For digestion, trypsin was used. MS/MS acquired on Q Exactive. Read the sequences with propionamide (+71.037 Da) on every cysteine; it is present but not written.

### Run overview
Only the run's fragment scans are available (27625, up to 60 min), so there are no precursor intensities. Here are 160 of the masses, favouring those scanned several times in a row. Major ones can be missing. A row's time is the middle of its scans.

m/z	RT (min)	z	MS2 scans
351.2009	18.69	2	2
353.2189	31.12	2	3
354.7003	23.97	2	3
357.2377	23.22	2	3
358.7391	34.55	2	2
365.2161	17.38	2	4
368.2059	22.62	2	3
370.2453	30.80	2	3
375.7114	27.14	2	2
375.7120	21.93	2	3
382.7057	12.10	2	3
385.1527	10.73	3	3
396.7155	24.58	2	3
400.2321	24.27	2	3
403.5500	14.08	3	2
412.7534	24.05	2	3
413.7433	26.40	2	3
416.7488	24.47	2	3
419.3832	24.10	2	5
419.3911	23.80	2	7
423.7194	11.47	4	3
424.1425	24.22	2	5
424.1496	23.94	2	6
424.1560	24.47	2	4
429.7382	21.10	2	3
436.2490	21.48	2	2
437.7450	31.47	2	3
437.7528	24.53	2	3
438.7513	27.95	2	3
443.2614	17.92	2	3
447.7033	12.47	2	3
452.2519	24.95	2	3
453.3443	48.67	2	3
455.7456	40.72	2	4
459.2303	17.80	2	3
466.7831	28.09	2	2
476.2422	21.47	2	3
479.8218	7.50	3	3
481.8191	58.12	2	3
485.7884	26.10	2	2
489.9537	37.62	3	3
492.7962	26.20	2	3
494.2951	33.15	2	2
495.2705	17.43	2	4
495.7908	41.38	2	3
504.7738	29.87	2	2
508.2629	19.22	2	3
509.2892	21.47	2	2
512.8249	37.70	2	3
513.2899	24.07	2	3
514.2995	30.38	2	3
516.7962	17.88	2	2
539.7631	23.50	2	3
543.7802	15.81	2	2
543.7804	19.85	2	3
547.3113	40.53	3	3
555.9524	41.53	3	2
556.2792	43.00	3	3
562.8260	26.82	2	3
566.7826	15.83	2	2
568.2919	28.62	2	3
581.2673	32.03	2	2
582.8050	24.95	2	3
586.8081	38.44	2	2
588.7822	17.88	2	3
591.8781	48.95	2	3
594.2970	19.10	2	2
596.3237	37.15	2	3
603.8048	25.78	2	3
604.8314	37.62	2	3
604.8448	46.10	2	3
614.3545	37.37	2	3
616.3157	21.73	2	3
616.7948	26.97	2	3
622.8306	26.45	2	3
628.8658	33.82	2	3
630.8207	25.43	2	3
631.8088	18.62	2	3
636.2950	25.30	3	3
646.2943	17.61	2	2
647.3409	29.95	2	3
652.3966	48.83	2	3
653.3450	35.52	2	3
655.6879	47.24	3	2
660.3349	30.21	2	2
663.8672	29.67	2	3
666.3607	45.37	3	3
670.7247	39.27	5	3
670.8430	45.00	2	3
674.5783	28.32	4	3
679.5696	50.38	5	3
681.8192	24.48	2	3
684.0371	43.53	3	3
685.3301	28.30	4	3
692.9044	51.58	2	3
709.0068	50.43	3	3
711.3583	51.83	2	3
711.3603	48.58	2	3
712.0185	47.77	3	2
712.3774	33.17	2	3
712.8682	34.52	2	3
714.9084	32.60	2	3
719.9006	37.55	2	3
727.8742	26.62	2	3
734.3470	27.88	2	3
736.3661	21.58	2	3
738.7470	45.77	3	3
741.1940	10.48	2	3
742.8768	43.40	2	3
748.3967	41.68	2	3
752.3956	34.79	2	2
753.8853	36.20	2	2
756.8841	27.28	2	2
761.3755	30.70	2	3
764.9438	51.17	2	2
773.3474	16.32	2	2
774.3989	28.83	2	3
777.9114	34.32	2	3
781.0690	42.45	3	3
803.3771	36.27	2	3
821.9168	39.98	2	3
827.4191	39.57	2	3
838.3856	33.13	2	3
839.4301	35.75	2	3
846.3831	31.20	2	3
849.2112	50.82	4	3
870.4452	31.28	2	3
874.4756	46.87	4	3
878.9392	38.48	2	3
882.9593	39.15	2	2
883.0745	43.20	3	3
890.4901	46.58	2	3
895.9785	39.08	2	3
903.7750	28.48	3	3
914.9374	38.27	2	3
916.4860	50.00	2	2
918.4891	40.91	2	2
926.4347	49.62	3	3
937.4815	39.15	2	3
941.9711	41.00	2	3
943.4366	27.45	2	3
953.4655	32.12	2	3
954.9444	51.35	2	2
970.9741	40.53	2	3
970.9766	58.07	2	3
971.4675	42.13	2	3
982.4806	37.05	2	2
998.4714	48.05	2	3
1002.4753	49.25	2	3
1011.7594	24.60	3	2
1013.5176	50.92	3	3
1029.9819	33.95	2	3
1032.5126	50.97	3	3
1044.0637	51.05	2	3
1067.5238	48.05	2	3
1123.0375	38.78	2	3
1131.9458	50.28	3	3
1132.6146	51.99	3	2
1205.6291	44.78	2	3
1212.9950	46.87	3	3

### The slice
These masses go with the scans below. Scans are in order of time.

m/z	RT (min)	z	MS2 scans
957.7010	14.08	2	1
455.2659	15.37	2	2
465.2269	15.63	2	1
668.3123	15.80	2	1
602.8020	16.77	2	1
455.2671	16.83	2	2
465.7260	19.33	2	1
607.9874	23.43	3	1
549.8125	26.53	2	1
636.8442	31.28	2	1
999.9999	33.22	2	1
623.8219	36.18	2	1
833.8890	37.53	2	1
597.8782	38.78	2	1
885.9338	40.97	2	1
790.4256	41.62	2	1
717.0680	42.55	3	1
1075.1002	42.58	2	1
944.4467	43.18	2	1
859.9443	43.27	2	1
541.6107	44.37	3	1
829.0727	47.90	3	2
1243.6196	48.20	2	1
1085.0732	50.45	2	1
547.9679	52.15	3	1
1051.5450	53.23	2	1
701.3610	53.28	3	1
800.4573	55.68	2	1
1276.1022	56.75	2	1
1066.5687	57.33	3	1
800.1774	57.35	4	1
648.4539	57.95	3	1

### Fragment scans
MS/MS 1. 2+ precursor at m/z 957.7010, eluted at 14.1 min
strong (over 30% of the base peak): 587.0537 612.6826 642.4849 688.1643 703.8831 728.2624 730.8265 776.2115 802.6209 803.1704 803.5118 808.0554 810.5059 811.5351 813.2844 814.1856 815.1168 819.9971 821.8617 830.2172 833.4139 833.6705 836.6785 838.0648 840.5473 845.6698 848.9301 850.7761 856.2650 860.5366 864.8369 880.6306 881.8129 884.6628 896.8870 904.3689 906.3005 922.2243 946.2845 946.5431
First choice: no peptide assigned

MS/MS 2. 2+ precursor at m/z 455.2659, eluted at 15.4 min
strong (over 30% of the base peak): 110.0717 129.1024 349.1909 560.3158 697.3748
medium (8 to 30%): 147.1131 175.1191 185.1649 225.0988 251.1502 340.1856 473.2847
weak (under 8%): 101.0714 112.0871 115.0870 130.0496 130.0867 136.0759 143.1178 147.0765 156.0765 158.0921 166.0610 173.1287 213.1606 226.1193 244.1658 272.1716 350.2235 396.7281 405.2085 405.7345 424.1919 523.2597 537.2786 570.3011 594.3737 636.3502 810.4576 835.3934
First choice: VLHSAQVR, probability 99%
Fragment assignments: 110.0717 Imm-H, 560.3158 y5, 349.1909 y6^2, 697.3748 y6, 185.1649 a2, 340.1856 y6-H2O^2, 175.1191 y1, 473.2847 y4, 251.1502 internal LH, 225.0988 internal HS, 350.2235 b3, 405.7345 y7^2, 101.0714 Imm-Q, 158.0921 y1-NH3, 396.7281 y7-H2O^2, 213.1606 b2, 424.1919 internal HSAQ, 636.3502 b6, 810.4576 y7, 112.0871 Imm-R-NH3

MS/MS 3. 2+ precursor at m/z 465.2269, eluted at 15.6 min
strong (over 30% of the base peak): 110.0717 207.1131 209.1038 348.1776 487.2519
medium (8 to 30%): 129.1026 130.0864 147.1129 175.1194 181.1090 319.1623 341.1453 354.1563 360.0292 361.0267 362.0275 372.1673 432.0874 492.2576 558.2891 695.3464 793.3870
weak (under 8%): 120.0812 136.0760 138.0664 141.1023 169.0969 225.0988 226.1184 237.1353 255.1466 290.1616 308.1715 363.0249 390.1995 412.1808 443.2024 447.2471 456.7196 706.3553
First choice: SFHAPAGDK, probability 99%
Fragment assignments: 110.0717 Imm-H, 209.1038 internal HA, 487.2519 y5, 207.1131 a2, 348.1776 y7^2, 558.2891 y6, 372.1673 b3, 129.1026 y1-H2O, 181.1090 internal HA-CO, 354.1563 b3-H2O, 147.1129 y1, 130.0864 y1-NH3, 341.1453 internal PAGD, 319.1623 y3, 695.3464 y7, 120.0812 Imm-F, 443.2024 b4, 456.7196 precursor-NH3^2, 226.1184 internal PAG, 169.0969 internal AP, 390.1995 y4, 141.1023 internal AP-CO

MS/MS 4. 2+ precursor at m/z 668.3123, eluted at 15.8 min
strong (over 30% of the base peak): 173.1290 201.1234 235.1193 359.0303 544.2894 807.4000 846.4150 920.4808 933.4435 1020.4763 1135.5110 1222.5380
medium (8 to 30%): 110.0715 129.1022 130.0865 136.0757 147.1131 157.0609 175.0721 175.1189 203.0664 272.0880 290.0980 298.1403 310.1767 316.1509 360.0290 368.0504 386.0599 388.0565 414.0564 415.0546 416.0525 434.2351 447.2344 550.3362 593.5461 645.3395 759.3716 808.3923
First choice: LSDSSSNTPHYK, probability 99%
Fragment assignments: 544.2894 y4, 173.1290 a2, 1020.4763 y9, 933.4435 y8, 846.4150 y7, 1222.5380 y11, 1135.5110 y10, 201.1234 b2, 235.1193 internal PH, 203.0664 internal SD, 310.1767 y2, 147.1131 y1, 129.1022 y1-H2O, 175.0721 internal SS, 298.1403 b3-H2O, 447.2344 y3, 110.0715 Imm-H, 759.3716 y6, 316.1509 b3, 290.0980 internal SDS, 130.0865 y1-NH3, 272.0880 internal SDS-H2O, 136.0757 Imm-Y, 157.0609 internal SS-H2O, 645.3395 y5

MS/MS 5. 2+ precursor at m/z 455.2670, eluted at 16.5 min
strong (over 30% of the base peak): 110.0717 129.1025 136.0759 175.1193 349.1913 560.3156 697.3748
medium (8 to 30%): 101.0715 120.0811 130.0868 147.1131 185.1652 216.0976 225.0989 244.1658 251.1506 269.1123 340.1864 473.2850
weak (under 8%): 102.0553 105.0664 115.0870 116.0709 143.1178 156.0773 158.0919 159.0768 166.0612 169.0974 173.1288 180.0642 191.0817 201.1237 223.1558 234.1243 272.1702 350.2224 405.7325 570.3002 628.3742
The same precursor as scan 2. Recurring here: that scan's b3, y1, y4, y5, y6, y6^2 and y7^2.
First choice: VLHSAQVR, probability 99%
Fragment assignments: 110.0717 Imm-H, 560.3156 y5, 349.1913 y6^2, 175.1193 y1, 697.3748 y6, 340.1864 y6-H2O^2, 185.1652 a2, 473.2850 y4, 251.1506 internal LH, 101.0715 Imm-Q, 225.0989 internal HS, 158.0919 y1-NH3, 350.2224 b3, 405.7325 y7^2, 223.1558 internal LH-CO, 159.0768 internal SA

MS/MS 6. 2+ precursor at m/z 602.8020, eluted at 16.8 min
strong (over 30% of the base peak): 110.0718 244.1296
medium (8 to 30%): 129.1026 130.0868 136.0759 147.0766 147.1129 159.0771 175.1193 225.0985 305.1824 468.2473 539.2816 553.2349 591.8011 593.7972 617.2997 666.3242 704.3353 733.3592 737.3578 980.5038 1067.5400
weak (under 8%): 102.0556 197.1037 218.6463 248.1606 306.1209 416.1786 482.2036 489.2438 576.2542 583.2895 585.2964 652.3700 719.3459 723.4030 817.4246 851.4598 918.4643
First choice: HSEQAIAYGTK, probability 99%
Fragment assignments: 110.0718 Imm-H, 225.0985 b2, 1067.5400 y10, 593.7972 precursor-H2O^2, 129.1026 y1-H2O, 539.2816 y5, 468.2473 y4, 305.1824 y3, 147.1129 y1, 136.0759 Imm-Y, 737.3578 b7, 553.2349 b5, 980.5038 y9, 130.0868 y1-NH3, 666.3242 b6, 159.0771 internal GT, 248.1606 y2, 723.4030 y7, 851.4598 y8, 416.1786 internal SEQA, 102.0556 Imm-E, 197.1037 a2, 719.3459 b7-H2O, 652.3700 y6, 482.2036 b4

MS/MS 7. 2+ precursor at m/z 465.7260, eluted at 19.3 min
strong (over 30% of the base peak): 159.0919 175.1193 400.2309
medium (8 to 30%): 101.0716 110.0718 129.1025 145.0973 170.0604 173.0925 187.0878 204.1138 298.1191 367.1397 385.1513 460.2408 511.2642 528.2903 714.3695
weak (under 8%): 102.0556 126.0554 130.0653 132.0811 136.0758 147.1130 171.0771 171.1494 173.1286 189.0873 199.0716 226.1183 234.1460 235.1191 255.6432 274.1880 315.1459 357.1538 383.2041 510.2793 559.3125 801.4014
First choice: ESWQPQR, probability 99%
Fragment assignments: 400.2309 y3, 159.0919 Imm-W, 175.1193 y1, 528.2903 y4, 511.2642 y4-NH3, 714.3695 y5, 101.0716 Imm-Q, 385.1513 b3-H2O, 383.2041 y3-NH3, 315.1459 internal WQ, 189.0873 a2, 510.2793 y4-H2O, 102.0556 a1, 226.1183 internal QP, 199.0716 b2-H2O, 801.4014 y6

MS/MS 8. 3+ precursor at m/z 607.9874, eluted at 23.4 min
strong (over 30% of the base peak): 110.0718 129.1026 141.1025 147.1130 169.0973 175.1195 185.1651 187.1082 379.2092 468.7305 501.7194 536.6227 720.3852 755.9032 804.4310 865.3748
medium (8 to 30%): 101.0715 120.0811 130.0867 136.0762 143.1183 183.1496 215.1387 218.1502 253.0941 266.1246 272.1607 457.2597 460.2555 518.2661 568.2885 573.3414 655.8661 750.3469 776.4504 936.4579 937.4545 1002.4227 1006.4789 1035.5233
First choice: DVPAEDRPAAGAVINQAK, probability 90%
Fragment assignments: 755.9032 y15^2, 187.1082 a2, 129.1026 y1-H2O, 804.4310 y16^2, 720.3852 y14^2, 147.1130 y1, 536.6227 y16^3, 130.0867 y1-NH3, 460.2555 y4, 218.1502 y2, 573.3414 y5, 101.0715 Imm-Q, 655.8661 y13^2

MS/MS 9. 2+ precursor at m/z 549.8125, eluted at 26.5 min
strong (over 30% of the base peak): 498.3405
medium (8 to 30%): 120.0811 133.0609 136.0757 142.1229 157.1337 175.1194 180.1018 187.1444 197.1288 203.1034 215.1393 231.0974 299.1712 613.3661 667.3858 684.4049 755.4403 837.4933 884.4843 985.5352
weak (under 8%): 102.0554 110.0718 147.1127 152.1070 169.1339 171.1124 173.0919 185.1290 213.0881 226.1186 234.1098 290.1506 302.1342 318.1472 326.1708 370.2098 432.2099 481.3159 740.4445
First choice: LTEAADPIIR, probability 99%
Fragment assignments: 498.3405 y4, 884.4843 y8, 755.4403 y7, 197.1288 b2-H2O, 175.1194 y1, 187.1444 a2, 215.1393 b2, 684.4049 y6, 613.3661 y5, 985.5352 y9, 231.0974 internal TE, 203.1034 internal TE-CO, 326.1708 b3-H2O, 302.1342 internal TEA, 102.0554 Imm-E, 481.3159 y4-NH3, 213.0881 internal DP

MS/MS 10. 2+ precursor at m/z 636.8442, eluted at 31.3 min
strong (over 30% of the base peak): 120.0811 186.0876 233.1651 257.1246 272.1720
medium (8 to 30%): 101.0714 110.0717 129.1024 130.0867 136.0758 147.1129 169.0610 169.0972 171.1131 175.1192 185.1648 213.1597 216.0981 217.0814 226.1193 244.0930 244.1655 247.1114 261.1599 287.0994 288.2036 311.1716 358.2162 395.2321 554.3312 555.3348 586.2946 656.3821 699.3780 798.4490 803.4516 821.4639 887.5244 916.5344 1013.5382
First choice: GGGDVSQAEVLLK, probability 80%; else something else, probability 20%
Fragment assignments: 287.0994 b4, 887.5244 y8, 147.1129 y1, 129.1024 y1-H2O, 101.0714 Imm-Q, 130.0867 y1-NH3

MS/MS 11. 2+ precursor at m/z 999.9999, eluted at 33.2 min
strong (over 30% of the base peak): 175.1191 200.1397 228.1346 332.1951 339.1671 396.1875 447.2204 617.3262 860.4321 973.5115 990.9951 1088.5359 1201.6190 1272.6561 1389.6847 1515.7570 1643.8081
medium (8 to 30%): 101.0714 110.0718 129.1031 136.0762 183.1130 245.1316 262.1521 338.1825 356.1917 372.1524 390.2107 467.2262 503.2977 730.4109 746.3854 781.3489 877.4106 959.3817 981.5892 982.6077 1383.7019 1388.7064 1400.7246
First choice: QVQGADQALDLNNELQSR, probability 99%
Fragment assignments: 1088.5359 y9, 973.5115 y8, 1272.6561 y11, 1201.6190 y10, 990.9951 precursor-H2O^2, 396.1875 b4-NH3, 175.1191 y1, 200.1397 a2, 860.4321 y7, 1643.8081 y15, 1515.7570 y13, 228.1346 b2, 339.1671 b3-NH3, 1400.7246 y12, 101.0714 a1, 781.3489 b8-NH3, 467.2262 b5-NH3, 262.1521 y2, 356.1917 b3, 390.2107 y3, 338.1825 b3-H2O, 372.1524 internal QGAD, 746.3854 y6, 503.2977 y4, 1383.7019 y12-NH3

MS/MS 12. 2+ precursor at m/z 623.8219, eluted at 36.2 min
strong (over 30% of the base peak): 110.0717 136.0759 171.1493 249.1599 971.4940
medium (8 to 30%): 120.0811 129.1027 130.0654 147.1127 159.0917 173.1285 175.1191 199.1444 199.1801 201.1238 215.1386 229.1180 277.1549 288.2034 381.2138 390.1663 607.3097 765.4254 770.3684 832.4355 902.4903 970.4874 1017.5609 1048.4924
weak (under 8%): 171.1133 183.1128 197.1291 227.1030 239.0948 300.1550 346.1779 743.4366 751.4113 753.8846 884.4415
First choice: VVGLVDECWR, probability 85%; else something else, probability 15%
Fragment assignments: 171.1493 a2, 175.1191 y1, 199.1444 b2, 159.0917 Imm-W, 1048.4924 y8, 390.1663 y5^2

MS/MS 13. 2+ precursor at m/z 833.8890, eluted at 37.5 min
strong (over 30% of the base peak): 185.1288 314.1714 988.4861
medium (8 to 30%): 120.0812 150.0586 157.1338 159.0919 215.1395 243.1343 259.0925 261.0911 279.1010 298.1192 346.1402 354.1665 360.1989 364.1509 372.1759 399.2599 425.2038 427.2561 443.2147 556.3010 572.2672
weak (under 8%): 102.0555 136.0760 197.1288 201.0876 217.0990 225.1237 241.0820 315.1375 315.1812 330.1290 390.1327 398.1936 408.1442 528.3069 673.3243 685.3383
First choice: FSEWQPAFTPDNAR via the M+1 peak, probability 80%; else something else, probability 20%
Fragment assignments: 988.4861 y9, 159.0919 Imm-W, 346.1402 b3-H2O, 120.0812 Imm-F, 360.1989 y3, 364.1509 b3, 102.0555 Imm-E, 217.0990 b2-H2O, 673.3243 y6

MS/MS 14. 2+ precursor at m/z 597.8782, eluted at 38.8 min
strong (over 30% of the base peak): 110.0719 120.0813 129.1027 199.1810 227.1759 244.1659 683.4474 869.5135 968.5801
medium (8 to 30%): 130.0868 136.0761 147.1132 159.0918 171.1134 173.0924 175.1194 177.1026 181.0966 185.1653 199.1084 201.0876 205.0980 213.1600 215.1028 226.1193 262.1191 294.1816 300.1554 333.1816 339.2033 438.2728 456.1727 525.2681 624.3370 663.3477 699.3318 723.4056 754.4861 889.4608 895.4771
First choice: LLVDAPQLVVK, probability 99%
Fragment assignments: 199.1810 a2, 227.1759 b2, 129.1027 y1-H2O, 968.5801 y9, 869.5135 y8, 683.4474 y6, 754.4861 y7, 147.1132 y1, 339.2033 internal PQL, 438.2728 internal PQLV, 130.0868 y1-NH3

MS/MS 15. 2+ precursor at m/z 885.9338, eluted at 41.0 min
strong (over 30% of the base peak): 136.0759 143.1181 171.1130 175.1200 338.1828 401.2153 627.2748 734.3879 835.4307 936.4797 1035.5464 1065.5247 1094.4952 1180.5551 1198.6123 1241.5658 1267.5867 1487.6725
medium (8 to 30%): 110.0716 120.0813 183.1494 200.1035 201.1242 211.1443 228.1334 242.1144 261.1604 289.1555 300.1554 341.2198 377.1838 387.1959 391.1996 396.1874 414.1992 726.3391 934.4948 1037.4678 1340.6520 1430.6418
First choice: GILGYSDEPLVSSDYR, probability 99%
Fragment assignments: 936.4797 y8, 338.1828 y2, 136.0759 Imm-Y, 1267.5867 y11, 175.1200 y1, 171.1130 b2, 143.1181 a2, 627.2748 y5, 1487.6725 y13, 1180.5551 y10, 1065.5247 y9, 211.1443 internal PL, 1430.6418 y12, 341.2198 b4, 183.1494 internal PL-CO, 726.3391 y6
Further peaks fit a co-eluting peptide: ADISSVYTVTGPLYER (2+, m/z 885.95): 300.1554 b3, 734.3879 y6, 835.4307 y7, 1035.5464 y9, 1198.6123 y10

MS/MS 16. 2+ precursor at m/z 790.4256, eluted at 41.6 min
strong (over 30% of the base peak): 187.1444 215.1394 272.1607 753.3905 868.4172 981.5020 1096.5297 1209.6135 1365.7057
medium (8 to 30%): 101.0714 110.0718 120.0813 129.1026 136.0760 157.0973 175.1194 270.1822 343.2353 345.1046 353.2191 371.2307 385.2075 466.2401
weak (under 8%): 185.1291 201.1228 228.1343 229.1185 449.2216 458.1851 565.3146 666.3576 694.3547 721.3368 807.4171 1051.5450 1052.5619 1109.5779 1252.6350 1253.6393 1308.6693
First choice: TIGVLDIDSTVYQR, probability 99%
Fragment assignments: 187.1444 a2, 1209.6135 y10, 272.1607 b3, 1096.5297 y9, 215.1394 b2, 868.4172 y7, 753.3905 y6, 1365.7057 y12, 981.5020 y8, 343.2353 a4, 129.1026 internal GV-CO, 175.1194 y1, 136.0760 Imm-Y, 371.2307 b4, 157.0973 internal GV, 466.2401 y3, 101.0714 Imm-Q, 270.1822 internal IGV, 385.2075 internal GVLD, 353.2191 b4-H2O, 229.1185 internal LD, 666.3576 y5, 565.3146 y4, 201.1228 internal TV

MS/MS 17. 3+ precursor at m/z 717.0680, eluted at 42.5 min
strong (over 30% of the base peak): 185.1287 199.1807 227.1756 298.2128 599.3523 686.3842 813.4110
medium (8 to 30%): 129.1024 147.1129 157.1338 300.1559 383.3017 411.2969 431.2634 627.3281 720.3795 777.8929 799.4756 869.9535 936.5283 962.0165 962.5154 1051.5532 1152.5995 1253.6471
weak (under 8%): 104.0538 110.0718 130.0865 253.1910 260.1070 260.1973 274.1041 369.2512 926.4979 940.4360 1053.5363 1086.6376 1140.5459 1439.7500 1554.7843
First choice: ILAILADSVTTDHISPAGNIK, probability 99%
Fragment assignments: 227.1756 b2, 298.2128 b3, 199.1807 a2, 686.3842 y7, 185.1287 internal LA, 599.3523 y6, 813.4110 y16^2, 869.9535 y17^2, 157.1338 internal LA-CO, 1253.6471 y12, 777.8929 y15^2, 936.5283 y9, 411.2969 b4, 962.5154 y19^2 13C, 147.1129 y1, 1152.5995 y11, 720.3795 y14^2, 627.3281 y12^2, 799.4756 y8, 383.3017 a4, 962.0165 y19^2, 1051.5532 y10, 129.1024 y1-H2O, 300.1559 internal LAD, 431.2634 y4, 260.1973 y2, 369.2512 internal AILA, 926.4979 y18^2, 130.0865 y1-NH3, 1554.7843 y15, 1439.7500 y14, 274.1041 internal ADS, 110.0718 Imm-H

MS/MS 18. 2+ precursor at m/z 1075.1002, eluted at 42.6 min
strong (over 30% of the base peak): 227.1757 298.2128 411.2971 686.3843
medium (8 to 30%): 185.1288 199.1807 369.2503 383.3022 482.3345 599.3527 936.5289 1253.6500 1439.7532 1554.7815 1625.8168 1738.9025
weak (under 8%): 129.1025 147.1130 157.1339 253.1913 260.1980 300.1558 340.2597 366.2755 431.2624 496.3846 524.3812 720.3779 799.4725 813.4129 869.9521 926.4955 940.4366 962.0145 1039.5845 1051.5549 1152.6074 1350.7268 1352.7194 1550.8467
Same neutral mass as scan 17, in a different charge state and at about the same time. Recurring here: scan 17's y12, y14, y14^2, y15, y16^2, y17^2, y18^2 and y19^2.
First choice: ILAILADSVTTDHISPAGNIK, probability 99%
Fragment assignments: 298.2128 b3, 227.1757 b2, 411.2971 b4, 686.3843 y7, 599.3527 y6, 383.3022 a4, 1253.6500 y12, 199.1807 a2, 1625.8168 y16, 936.5289 y9, 369.2503 internal AILA, 1554.7815 y15, 1738.9025 y17, 1439.7532 y14, 185.1288 internal LA, 157.1339 internal LA-CO, 799.4725 y8, 1152.6074 y11, 1051.5549 y10, 869.9521 y17^2, 524.3812 b5, 1352.7194 y13, 431.2624 y4, 813.4129 y16^2, 962.0145 y19^2, 926.4955 y18^2, 147.1130 y1, 720.3779 y14^2, 496.3846 a5, 300.1558 internal LAD, 1350.7268 b13, 1550.8467 b15, 260.1980 y2, 129.1025 y1-H2O

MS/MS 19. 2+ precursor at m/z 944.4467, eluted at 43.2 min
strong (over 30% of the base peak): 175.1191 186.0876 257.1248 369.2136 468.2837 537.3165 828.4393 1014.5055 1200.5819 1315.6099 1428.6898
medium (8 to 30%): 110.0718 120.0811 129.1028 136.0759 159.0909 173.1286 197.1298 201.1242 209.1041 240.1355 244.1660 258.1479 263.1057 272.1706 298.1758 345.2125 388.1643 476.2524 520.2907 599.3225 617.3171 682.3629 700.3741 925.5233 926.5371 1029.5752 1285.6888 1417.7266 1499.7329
First choice: ANAMALDWADYQPPAPR via the M+1 peak, probability 99%
Fragment assignments: 537.3165 y5, 257.1248 b3, 1315.6099 y11, 1014.5055 y9, 1200.5819 y10, 186.0876 b2, 1428.6898 y12, 175.1191 y1, 828.4393 y7, 136.0759 Imm-Y, 1499.7329 y13, 272.1706 y2, 520.2907 y5-NH3, 388.1643 b4, 159.0909 Imm-W

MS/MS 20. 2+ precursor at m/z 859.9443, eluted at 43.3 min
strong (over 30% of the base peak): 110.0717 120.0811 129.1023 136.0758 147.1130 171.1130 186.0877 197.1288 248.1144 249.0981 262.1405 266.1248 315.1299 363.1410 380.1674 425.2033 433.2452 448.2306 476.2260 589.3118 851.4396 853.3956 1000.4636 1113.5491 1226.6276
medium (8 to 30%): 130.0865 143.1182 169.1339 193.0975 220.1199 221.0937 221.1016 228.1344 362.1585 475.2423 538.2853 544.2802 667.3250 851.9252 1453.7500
First choice: QHNLIIFADEIYDK, probability 99%
Fragment assignments: 249.0981 b2-NH3, 363.1410 b3-NH3, 476.2260 b4-NH3, 425.2033 y3, 1113.5491 y9, 136.0758 Imm-Y, 262.1405 y2, 1000.4636 y8, 248.1144 b2-H2O, 147.1130 y1, 120.0811 Imm-F, 110.0717 Imm-H, 266.1248 b2, 129.1023 y1-H2O, 851.4396 precursor-NH3^2, 589.3118 b5-NH3, 1226.6276 y10, 853.3956 y7, 380.1674 b3, 228.1344 internal NL, 1453.7500 y12, 130.0865 y1-NH3, 475.2423 b4-H2O, 362.1585 b3-H2O, 538.2853 y4, 667.3250 y5

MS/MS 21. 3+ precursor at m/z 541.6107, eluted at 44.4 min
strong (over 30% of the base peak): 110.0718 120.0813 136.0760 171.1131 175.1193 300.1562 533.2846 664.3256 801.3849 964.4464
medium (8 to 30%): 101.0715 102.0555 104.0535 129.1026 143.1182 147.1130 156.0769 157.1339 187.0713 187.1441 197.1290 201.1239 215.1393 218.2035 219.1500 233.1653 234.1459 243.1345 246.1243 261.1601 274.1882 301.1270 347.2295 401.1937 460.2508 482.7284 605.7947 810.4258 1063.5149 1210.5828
First choice: IGEIFVYHMPFNR, probability 99%
Fragment assignments: 120.0813 Imm-F, 533.2846 y4, 110.0718 Imm-H, 136.0760 Imm-Y, 964.4464 y7, 664.3256 y5, 801.3849 y6, 300.1562 b3, 175.1193 y1, 171.1131 b2, 1063.5149 y8, 187.0713 internal GE, 401.1937 y6^2, 1210.5828 y9, 102.0555 Imm-E, 215.1393 internal EI-CO, 143.1182 a2, 482.7284 y7^2, 261.1601 internal IF, 104.0535 Imm-M, 233.1653 internal IF-CO, 605.7947 y9^2, 243.1345 internal EI

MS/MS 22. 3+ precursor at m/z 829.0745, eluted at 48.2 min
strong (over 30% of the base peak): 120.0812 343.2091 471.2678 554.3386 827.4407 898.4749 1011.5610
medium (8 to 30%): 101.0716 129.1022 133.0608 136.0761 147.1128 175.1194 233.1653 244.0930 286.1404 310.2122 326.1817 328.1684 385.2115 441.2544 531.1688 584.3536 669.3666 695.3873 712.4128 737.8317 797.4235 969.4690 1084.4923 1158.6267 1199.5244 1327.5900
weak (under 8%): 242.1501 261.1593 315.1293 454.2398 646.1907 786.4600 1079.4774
First choice: MPVLIDQGDDDQFLADQLQPAR, probability 98%
Fragment assignments: 120.0812 Imm-F, 343.2091 y3, 898.4749 y8, 827.4407 y7, 1011.5610 y9, 471.2678 y4, 554.3386 b5, 175.1194 y1, 712.4128 y6, 584.3536 y5, 1327.5900 b12, 441.2544 b4, 244.0930 internal DQ, 328.1684 b3, 1158.6267 y10, 969.4690 b9, 101.0716 Imm-Q, 669.3666 b6, 797.4235 b7, 326.1817 y3-NH3, 233.1653 internal FL-CO, 1199.5244 b11, 695.3873 y6-NH3, 1084.4923 b10, 310.2122 internal PVL, 261.1593 internal FL, 315.1293 internal ADQ, 242.1501 internal QL, 454.2398 y4-NH3

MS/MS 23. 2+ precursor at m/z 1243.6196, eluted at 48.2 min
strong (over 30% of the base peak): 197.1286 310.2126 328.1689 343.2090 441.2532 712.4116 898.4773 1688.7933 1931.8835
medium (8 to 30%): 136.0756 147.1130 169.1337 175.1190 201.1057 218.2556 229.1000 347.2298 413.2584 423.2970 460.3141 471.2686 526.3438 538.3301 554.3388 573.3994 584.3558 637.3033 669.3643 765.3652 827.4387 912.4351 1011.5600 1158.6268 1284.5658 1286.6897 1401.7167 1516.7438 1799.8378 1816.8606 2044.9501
First choice: MPVLIDQGDDDQFLADQLQPAR via the M+1 peak, probability 90%
Fragment assignments: 328.1689 b3, 343.2090 y3, 441.2532 b4, 310.2126 internal PVL, 712.4116 y6, 898.4773 y8, 1931.8835 y17, 1688.7933 y15, 197.1286 internal PV, 413.2584 a4, 175.1190 y1, 471.2686 y4, 827.4387 y7, 1011.5600 y9, 423.2970 internal PVLI, 229.1000 b2, 1286.6897 y11, 669.3643 b6, 554.3388 b5, 1158.6268 y10, 169.1337 internal PV-CO, 1799.8378 y16-NH3, 1516.7438 y13, 526.3438 a5, 1401.7167 y12, 2044.9501 y18, 584.3558 y5, 201.1057 a2, 1816.8606 y16

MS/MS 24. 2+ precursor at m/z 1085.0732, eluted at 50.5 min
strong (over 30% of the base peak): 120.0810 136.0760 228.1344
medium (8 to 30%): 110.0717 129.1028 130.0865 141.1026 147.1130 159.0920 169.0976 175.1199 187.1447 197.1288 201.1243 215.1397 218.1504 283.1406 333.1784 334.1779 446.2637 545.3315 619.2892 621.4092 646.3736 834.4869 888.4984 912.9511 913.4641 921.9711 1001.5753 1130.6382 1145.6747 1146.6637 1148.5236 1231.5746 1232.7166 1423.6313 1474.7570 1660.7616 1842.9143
First choice: LNVPANSDDLELELTVIDAK, probability 99%
Fragment assignments: 228.1344 b2, 921.9711 y17^2, 218.1504 y2, 446.2637 y4, 333.1784 y3, 913.4641 y17-NH3^2, 283.1406 internal PAN, 129.1028 y1-H2O, 147.1130 y1, 169.0976 internal PA, 912.9511 y17-H2O^2, 1130.6382 y10, 1001.5753 y9, 646.3736 y6, 187.1447 internal LT-CO, 215.1397 internal LT, 130.0865 y1-NH3, 1842.9143 y17, 141.1026 internal PA-CO, 888.4984 y8, 197.1288 internal VP, 201.1243 y2-NH3, 545.3315 y5

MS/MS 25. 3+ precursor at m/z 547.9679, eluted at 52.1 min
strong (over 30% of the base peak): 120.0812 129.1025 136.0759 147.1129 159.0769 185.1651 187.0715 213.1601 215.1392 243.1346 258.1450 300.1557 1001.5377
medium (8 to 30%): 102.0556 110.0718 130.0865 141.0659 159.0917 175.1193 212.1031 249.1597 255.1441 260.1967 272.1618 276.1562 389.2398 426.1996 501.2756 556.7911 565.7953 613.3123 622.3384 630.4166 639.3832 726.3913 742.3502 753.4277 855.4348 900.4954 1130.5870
First choice: DALVLETFNHLIEK, probability 99%
Fragment assignments: 159.0769 a2, 185.1651 internal LV-CO, 187.0715 b2, 120.0812 Imm-F, 300.1557 b3, 213.1601 internal LV, 147.1129 y1, 1001.5377 y8, 258.1450 y2-H2O, 215.1392 internal LE-CO, 243.1346 internal LE, 129.1025 y1-H2O, 622.3384 y10^2, 130.0865 y1-NH3, 1130.5870 y9, 276.1562 y2, 501.2756 y8^2, 753.4277 y6, 900.4954 y7, 110.0718 Imm-H, 639.3832 y5, 565.7953 y9^2, 389.2398 y3, 272.1618 a3, 556.7911 y9-H2O^2, 102.0556 Imm-E

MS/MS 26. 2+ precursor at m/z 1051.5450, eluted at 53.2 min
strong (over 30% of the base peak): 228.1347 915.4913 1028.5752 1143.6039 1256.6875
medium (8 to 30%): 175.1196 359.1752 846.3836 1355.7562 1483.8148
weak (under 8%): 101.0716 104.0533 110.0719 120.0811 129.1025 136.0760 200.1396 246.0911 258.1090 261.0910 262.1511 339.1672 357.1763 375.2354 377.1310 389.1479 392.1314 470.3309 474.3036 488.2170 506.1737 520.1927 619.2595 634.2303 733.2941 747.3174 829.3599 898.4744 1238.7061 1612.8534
First choice: INMMEQVLDIPSQEVISR, probability 90%
Fragment assignments: 915.4913 y8, 1256.6875 y11, 228.1347 b2, 1028.5752 y9, 1143.6039 y10, 359.1752 b3, 1355.7562 y12, 1483.8148 y13, 175.1196 y1, 846.3836 b7, 262.1511 y2, 747.3174 b6, 619.2595 b5, 1612.8534 y14, 506.1737 internal NMME, 389.1479 internal MEQ, 375.2354 y3, 829.3599 b7-NH3, 474.3036 y4, 488.2170 internal MEQV, 377.1310 internal NMM, 339.1672 internal EQV-H2O, 258.1090 internal EQ, 357.1763 internal EQV, 104.0533 Imm-M, 392.1314 internal MME, 246.0911 internal NM, 261.0910 internal ME, 101.0716 Imm-Q, 200.1396 a2, 520.1927 internal MMEQ

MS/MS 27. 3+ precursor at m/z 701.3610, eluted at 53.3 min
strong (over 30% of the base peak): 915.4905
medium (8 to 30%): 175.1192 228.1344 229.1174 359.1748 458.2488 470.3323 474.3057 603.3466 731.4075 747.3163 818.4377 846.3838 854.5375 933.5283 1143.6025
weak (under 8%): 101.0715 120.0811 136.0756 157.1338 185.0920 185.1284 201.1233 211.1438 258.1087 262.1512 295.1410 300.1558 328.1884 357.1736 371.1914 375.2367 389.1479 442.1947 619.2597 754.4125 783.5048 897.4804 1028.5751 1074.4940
The same neutral mass as scan 26, at another charge and at about the same time. Recurring here: scan 26's b7, y1, y2, y3, y4, y8, y9 and y10.
First choice: INMMEQVLDIPSQEVISR, probability 99%
Fragment assignments: 915.4905 y8, 458.2488 y8^2, 818.4377 y7, 228.1344 b2, 731.4075 y6, 1143.6025 y10, 846.3838 b7, 747.3163 b6, 603.3466 y5, 359.1748 b3, 474.3057 y4, 229.1174 internal LD, 175.1192 y1, 101.0715 Imm-Q, 201.1233 internal IS, 897.4804 y8-H2O, 375.2367 y3, 619.2597 b5, 258.1087 internal EQ, 1028.5751 y9, 262.1512 y2, 442.1947 internal PSQE, 211.1438 internal IP, 185.0920 internal PS, 389.1479 internal MEQ, 328.1884 internal VLD, 1074.4940 b9

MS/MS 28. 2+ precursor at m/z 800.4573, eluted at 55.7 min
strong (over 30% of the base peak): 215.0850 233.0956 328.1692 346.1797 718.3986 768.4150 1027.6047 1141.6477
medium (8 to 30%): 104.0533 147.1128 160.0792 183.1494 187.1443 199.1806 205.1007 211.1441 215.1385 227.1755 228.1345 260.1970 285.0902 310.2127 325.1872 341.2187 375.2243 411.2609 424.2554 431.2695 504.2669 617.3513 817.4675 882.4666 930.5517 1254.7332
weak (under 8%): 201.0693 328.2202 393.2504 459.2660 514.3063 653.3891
First choice: MTLLNPIVTLEDIK, probability 99%
Fragment assignments: 1027.6047 y9, 328.1692 b3-H2O, 215.0850 b2-H2O, 1141.6477 y10, 346.1797 b3, 233.0956 b2, 718.3986 y6, 817.4675 y7, 215.1385 internal TL, 205.1007 a2, 260.1970 y2, 199.1806 internal LL-CO, 310.2127 internal PIV, 211.1441 internal PI, 227.1755 internal LL, 325.1872 internal LNP, 504.2669 y4, 617.3513 y5, 1254.7332 y11, 183.1494 internal PI-CO, 341.2187 internal LLN, 431.2695 a4, 411.2609 internal PIVT, 187.1443 internal TL-CO, 228.1345 internal LN, 104.0533 Imm-M, 424.2554 internal NPIV, 930.5517 y8, 147.1128 y1, 375.2243 y3, 514.3063 y9^2, 653.3891 internal PIVTLE, 459.2660 b4

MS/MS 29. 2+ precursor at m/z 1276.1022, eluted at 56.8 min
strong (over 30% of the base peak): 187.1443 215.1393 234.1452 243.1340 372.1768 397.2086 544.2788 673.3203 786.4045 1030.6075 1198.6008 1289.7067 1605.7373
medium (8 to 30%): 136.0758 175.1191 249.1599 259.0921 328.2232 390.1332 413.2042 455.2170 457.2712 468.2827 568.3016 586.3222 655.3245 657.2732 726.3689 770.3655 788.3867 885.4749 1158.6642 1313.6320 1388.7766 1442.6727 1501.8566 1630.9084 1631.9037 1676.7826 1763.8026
First choice: TLIEEMASAYEDPSEVIEFYSK, probability 99%
Fragment assignments: 1198.6008 y10, 215.1393 b2, 673.3203 y5, 544.2788 y4, 786.4045 y6, 397.2086 y3, 187.1443 a2, 1605.7373 y13, 234.1452 y2, 243.1340 internal IE, 372.1768 internal IEE, 1442.6727 y12, 328.2232 b3, 1313.6320 y11, 136.0758 Imm-Y, 413.2042 internal PSEV, 1763.8026 y15, 259.0921 internal EE, 885.4749 y7, 457.2712 b4, 390.1332 internal EEM, 1676.7826 y14, 568.3016 b5-H2O, 788.3867 b7

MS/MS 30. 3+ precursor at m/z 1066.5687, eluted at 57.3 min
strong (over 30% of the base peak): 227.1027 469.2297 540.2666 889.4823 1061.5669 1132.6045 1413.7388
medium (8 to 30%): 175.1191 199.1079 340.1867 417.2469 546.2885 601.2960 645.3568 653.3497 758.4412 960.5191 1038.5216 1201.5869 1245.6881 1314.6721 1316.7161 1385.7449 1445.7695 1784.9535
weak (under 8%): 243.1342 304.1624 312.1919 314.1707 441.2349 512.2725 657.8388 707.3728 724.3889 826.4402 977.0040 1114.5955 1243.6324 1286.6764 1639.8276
First choice: AVIEQERPDYIVPEIEAIATAMLVELER, probability 99%
Fragment assignments: 1413.7388 b12, 1132.6045 y10, 1061.5669 y9, 227.1027 internal PE, 469.2297 internal PEIE, 540.2666 internal PEIEA, 889.4823 y7, 960.5191 y8, 340.1867 internal PEI, 1314.6721 b11, 1245.6881 y11, 645.3568 y5, 1316.7161 y12, 1385.7449 a12, 546.2885 y4, 758.4412 y6, 1201.5869 b10, 175.1191 y1, 1038.5216 b9, 1445.7695 y13, 1784.9535 y16, 417.2469 y3, 601.2960 b10^2, 199.1079 internal PE-CO, 653.3497 internal PEIEAI, 657.8388 b11^2, 314.1707 internal IEA, 826.4402 b7, 243.1342 internal IE, 707.3728 b12^2, 304.1624 y2, 1639.8276 b14, 1114.5955 y10-H2O, 977.0040 b17^2, 1286.6764 a11

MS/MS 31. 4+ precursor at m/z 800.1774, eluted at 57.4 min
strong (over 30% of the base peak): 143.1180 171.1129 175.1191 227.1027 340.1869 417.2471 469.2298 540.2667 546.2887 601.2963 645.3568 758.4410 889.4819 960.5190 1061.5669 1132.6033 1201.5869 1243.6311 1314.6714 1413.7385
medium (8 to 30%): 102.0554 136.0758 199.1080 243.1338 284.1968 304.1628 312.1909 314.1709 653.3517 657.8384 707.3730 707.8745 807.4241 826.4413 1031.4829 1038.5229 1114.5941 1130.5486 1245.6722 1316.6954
The same neutral mass as scan 30, at another charge and at about the same time. Shared peaks include that scan's y3, y4, y5, y6, y7, y8, y9 and y10.
First choice: AVIEQERPDYIVPEIEAIATAMLVELER, probability 99%
Fragment assignments: 645.3568 y5, 1413.7385 b12, 227.1027 internal PE, 889.4819 y7, 469.2298 internal PEIE, 1061.5669 y9, 1132.6033 y10, 758.4410 y6, 143.1180 a2, 540.2667 internal PEIEA, 340.1869 internal PEI, 546.2887 y4, 960.5190 y8, 171.1129 b2, 1314.6714 b11, 1201.5869 b10, 175.1191 y1, 417.2471 y3, 601.2963 b10^2, 243.1338 internal IE, 657.8384 b11^2, 199.1080 internal PE-CO, 653.3517 internal PEIEAI, 1038.5229 b9, 304.1628 y2, 102.0554 Imm-E, 707.8745 b12^2 13C, 707.3730 b12^2, 314.1709 internal IEA, 1114.5941 y10-H2O, 284.1968 b3, 826.4413 b7, 136.0758 Imm-Y

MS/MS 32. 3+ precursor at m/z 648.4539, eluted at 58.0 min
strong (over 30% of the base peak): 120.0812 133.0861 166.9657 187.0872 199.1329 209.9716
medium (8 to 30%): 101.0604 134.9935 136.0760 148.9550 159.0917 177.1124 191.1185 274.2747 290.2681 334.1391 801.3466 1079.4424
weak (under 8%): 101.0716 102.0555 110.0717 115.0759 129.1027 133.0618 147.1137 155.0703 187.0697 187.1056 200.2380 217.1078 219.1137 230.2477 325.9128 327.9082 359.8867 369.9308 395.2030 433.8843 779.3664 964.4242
First choice: no reliable match

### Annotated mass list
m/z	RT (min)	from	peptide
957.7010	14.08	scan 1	unknown
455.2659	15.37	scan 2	VLHSAQVR
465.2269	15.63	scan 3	SFHAPAGDK
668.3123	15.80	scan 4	LSDSSSNTPHYK
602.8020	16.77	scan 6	HSEQAIAYGTK
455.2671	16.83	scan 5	VLHSAQVR
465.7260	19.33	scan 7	ESWQPQR
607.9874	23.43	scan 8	DVPAEDRPAAGAVINQAK
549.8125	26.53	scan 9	LTEAADPIIR
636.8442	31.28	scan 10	GGGDVSQAEVLLK (uncertain)
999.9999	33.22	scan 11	QVQGADQALDLNNELQSR
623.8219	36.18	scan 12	VVGLVDECWR
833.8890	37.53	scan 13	FSEWQPAFTPDNAR via the M+1 peak (uncertain)
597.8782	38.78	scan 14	LLVDAPQLVVK
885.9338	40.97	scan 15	GILGYSDEPLVSSDYR
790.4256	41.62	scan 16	TIGVLDIDSTVYQR
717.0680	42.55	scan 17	ILAILADSVTTDHISPAGNIK
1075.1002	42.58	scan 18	ILAILADSVTTDHISPAGNIK
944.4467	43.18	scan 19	ANAMALDWADYQPPAPR via the M+1 peak
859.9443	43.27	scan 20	QHNLIIFADEIYDK
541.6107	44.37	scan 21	IGEIFVYHMPFNR
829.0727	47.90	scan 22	MPVLIDQGDDDQFLADQLQPAR
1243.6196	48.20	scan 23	MPVLIDQGDDDQFLADQLQPAR via the M+1 peak
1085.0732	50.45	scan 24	LNVPANSDDLELELTVIDAK
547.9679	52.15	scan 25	DALVLETFNHLIEK
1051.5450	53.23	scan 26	INMMEQVLDIPSQEVISR
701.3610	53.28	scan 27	INMMEQVLDIPSQEVISR
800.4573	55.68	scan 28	MTLLNPIVTLEDIK
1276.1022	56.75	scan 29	TLIEEMASAYEDPSEVIEFYSK
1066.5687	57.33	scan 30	AVIEQERPDYIVPEIEAIATAMLVELER
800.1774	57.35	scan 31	AVIEQERPDYIVPEIEAIATAMLVELER
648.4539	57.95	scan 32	unknown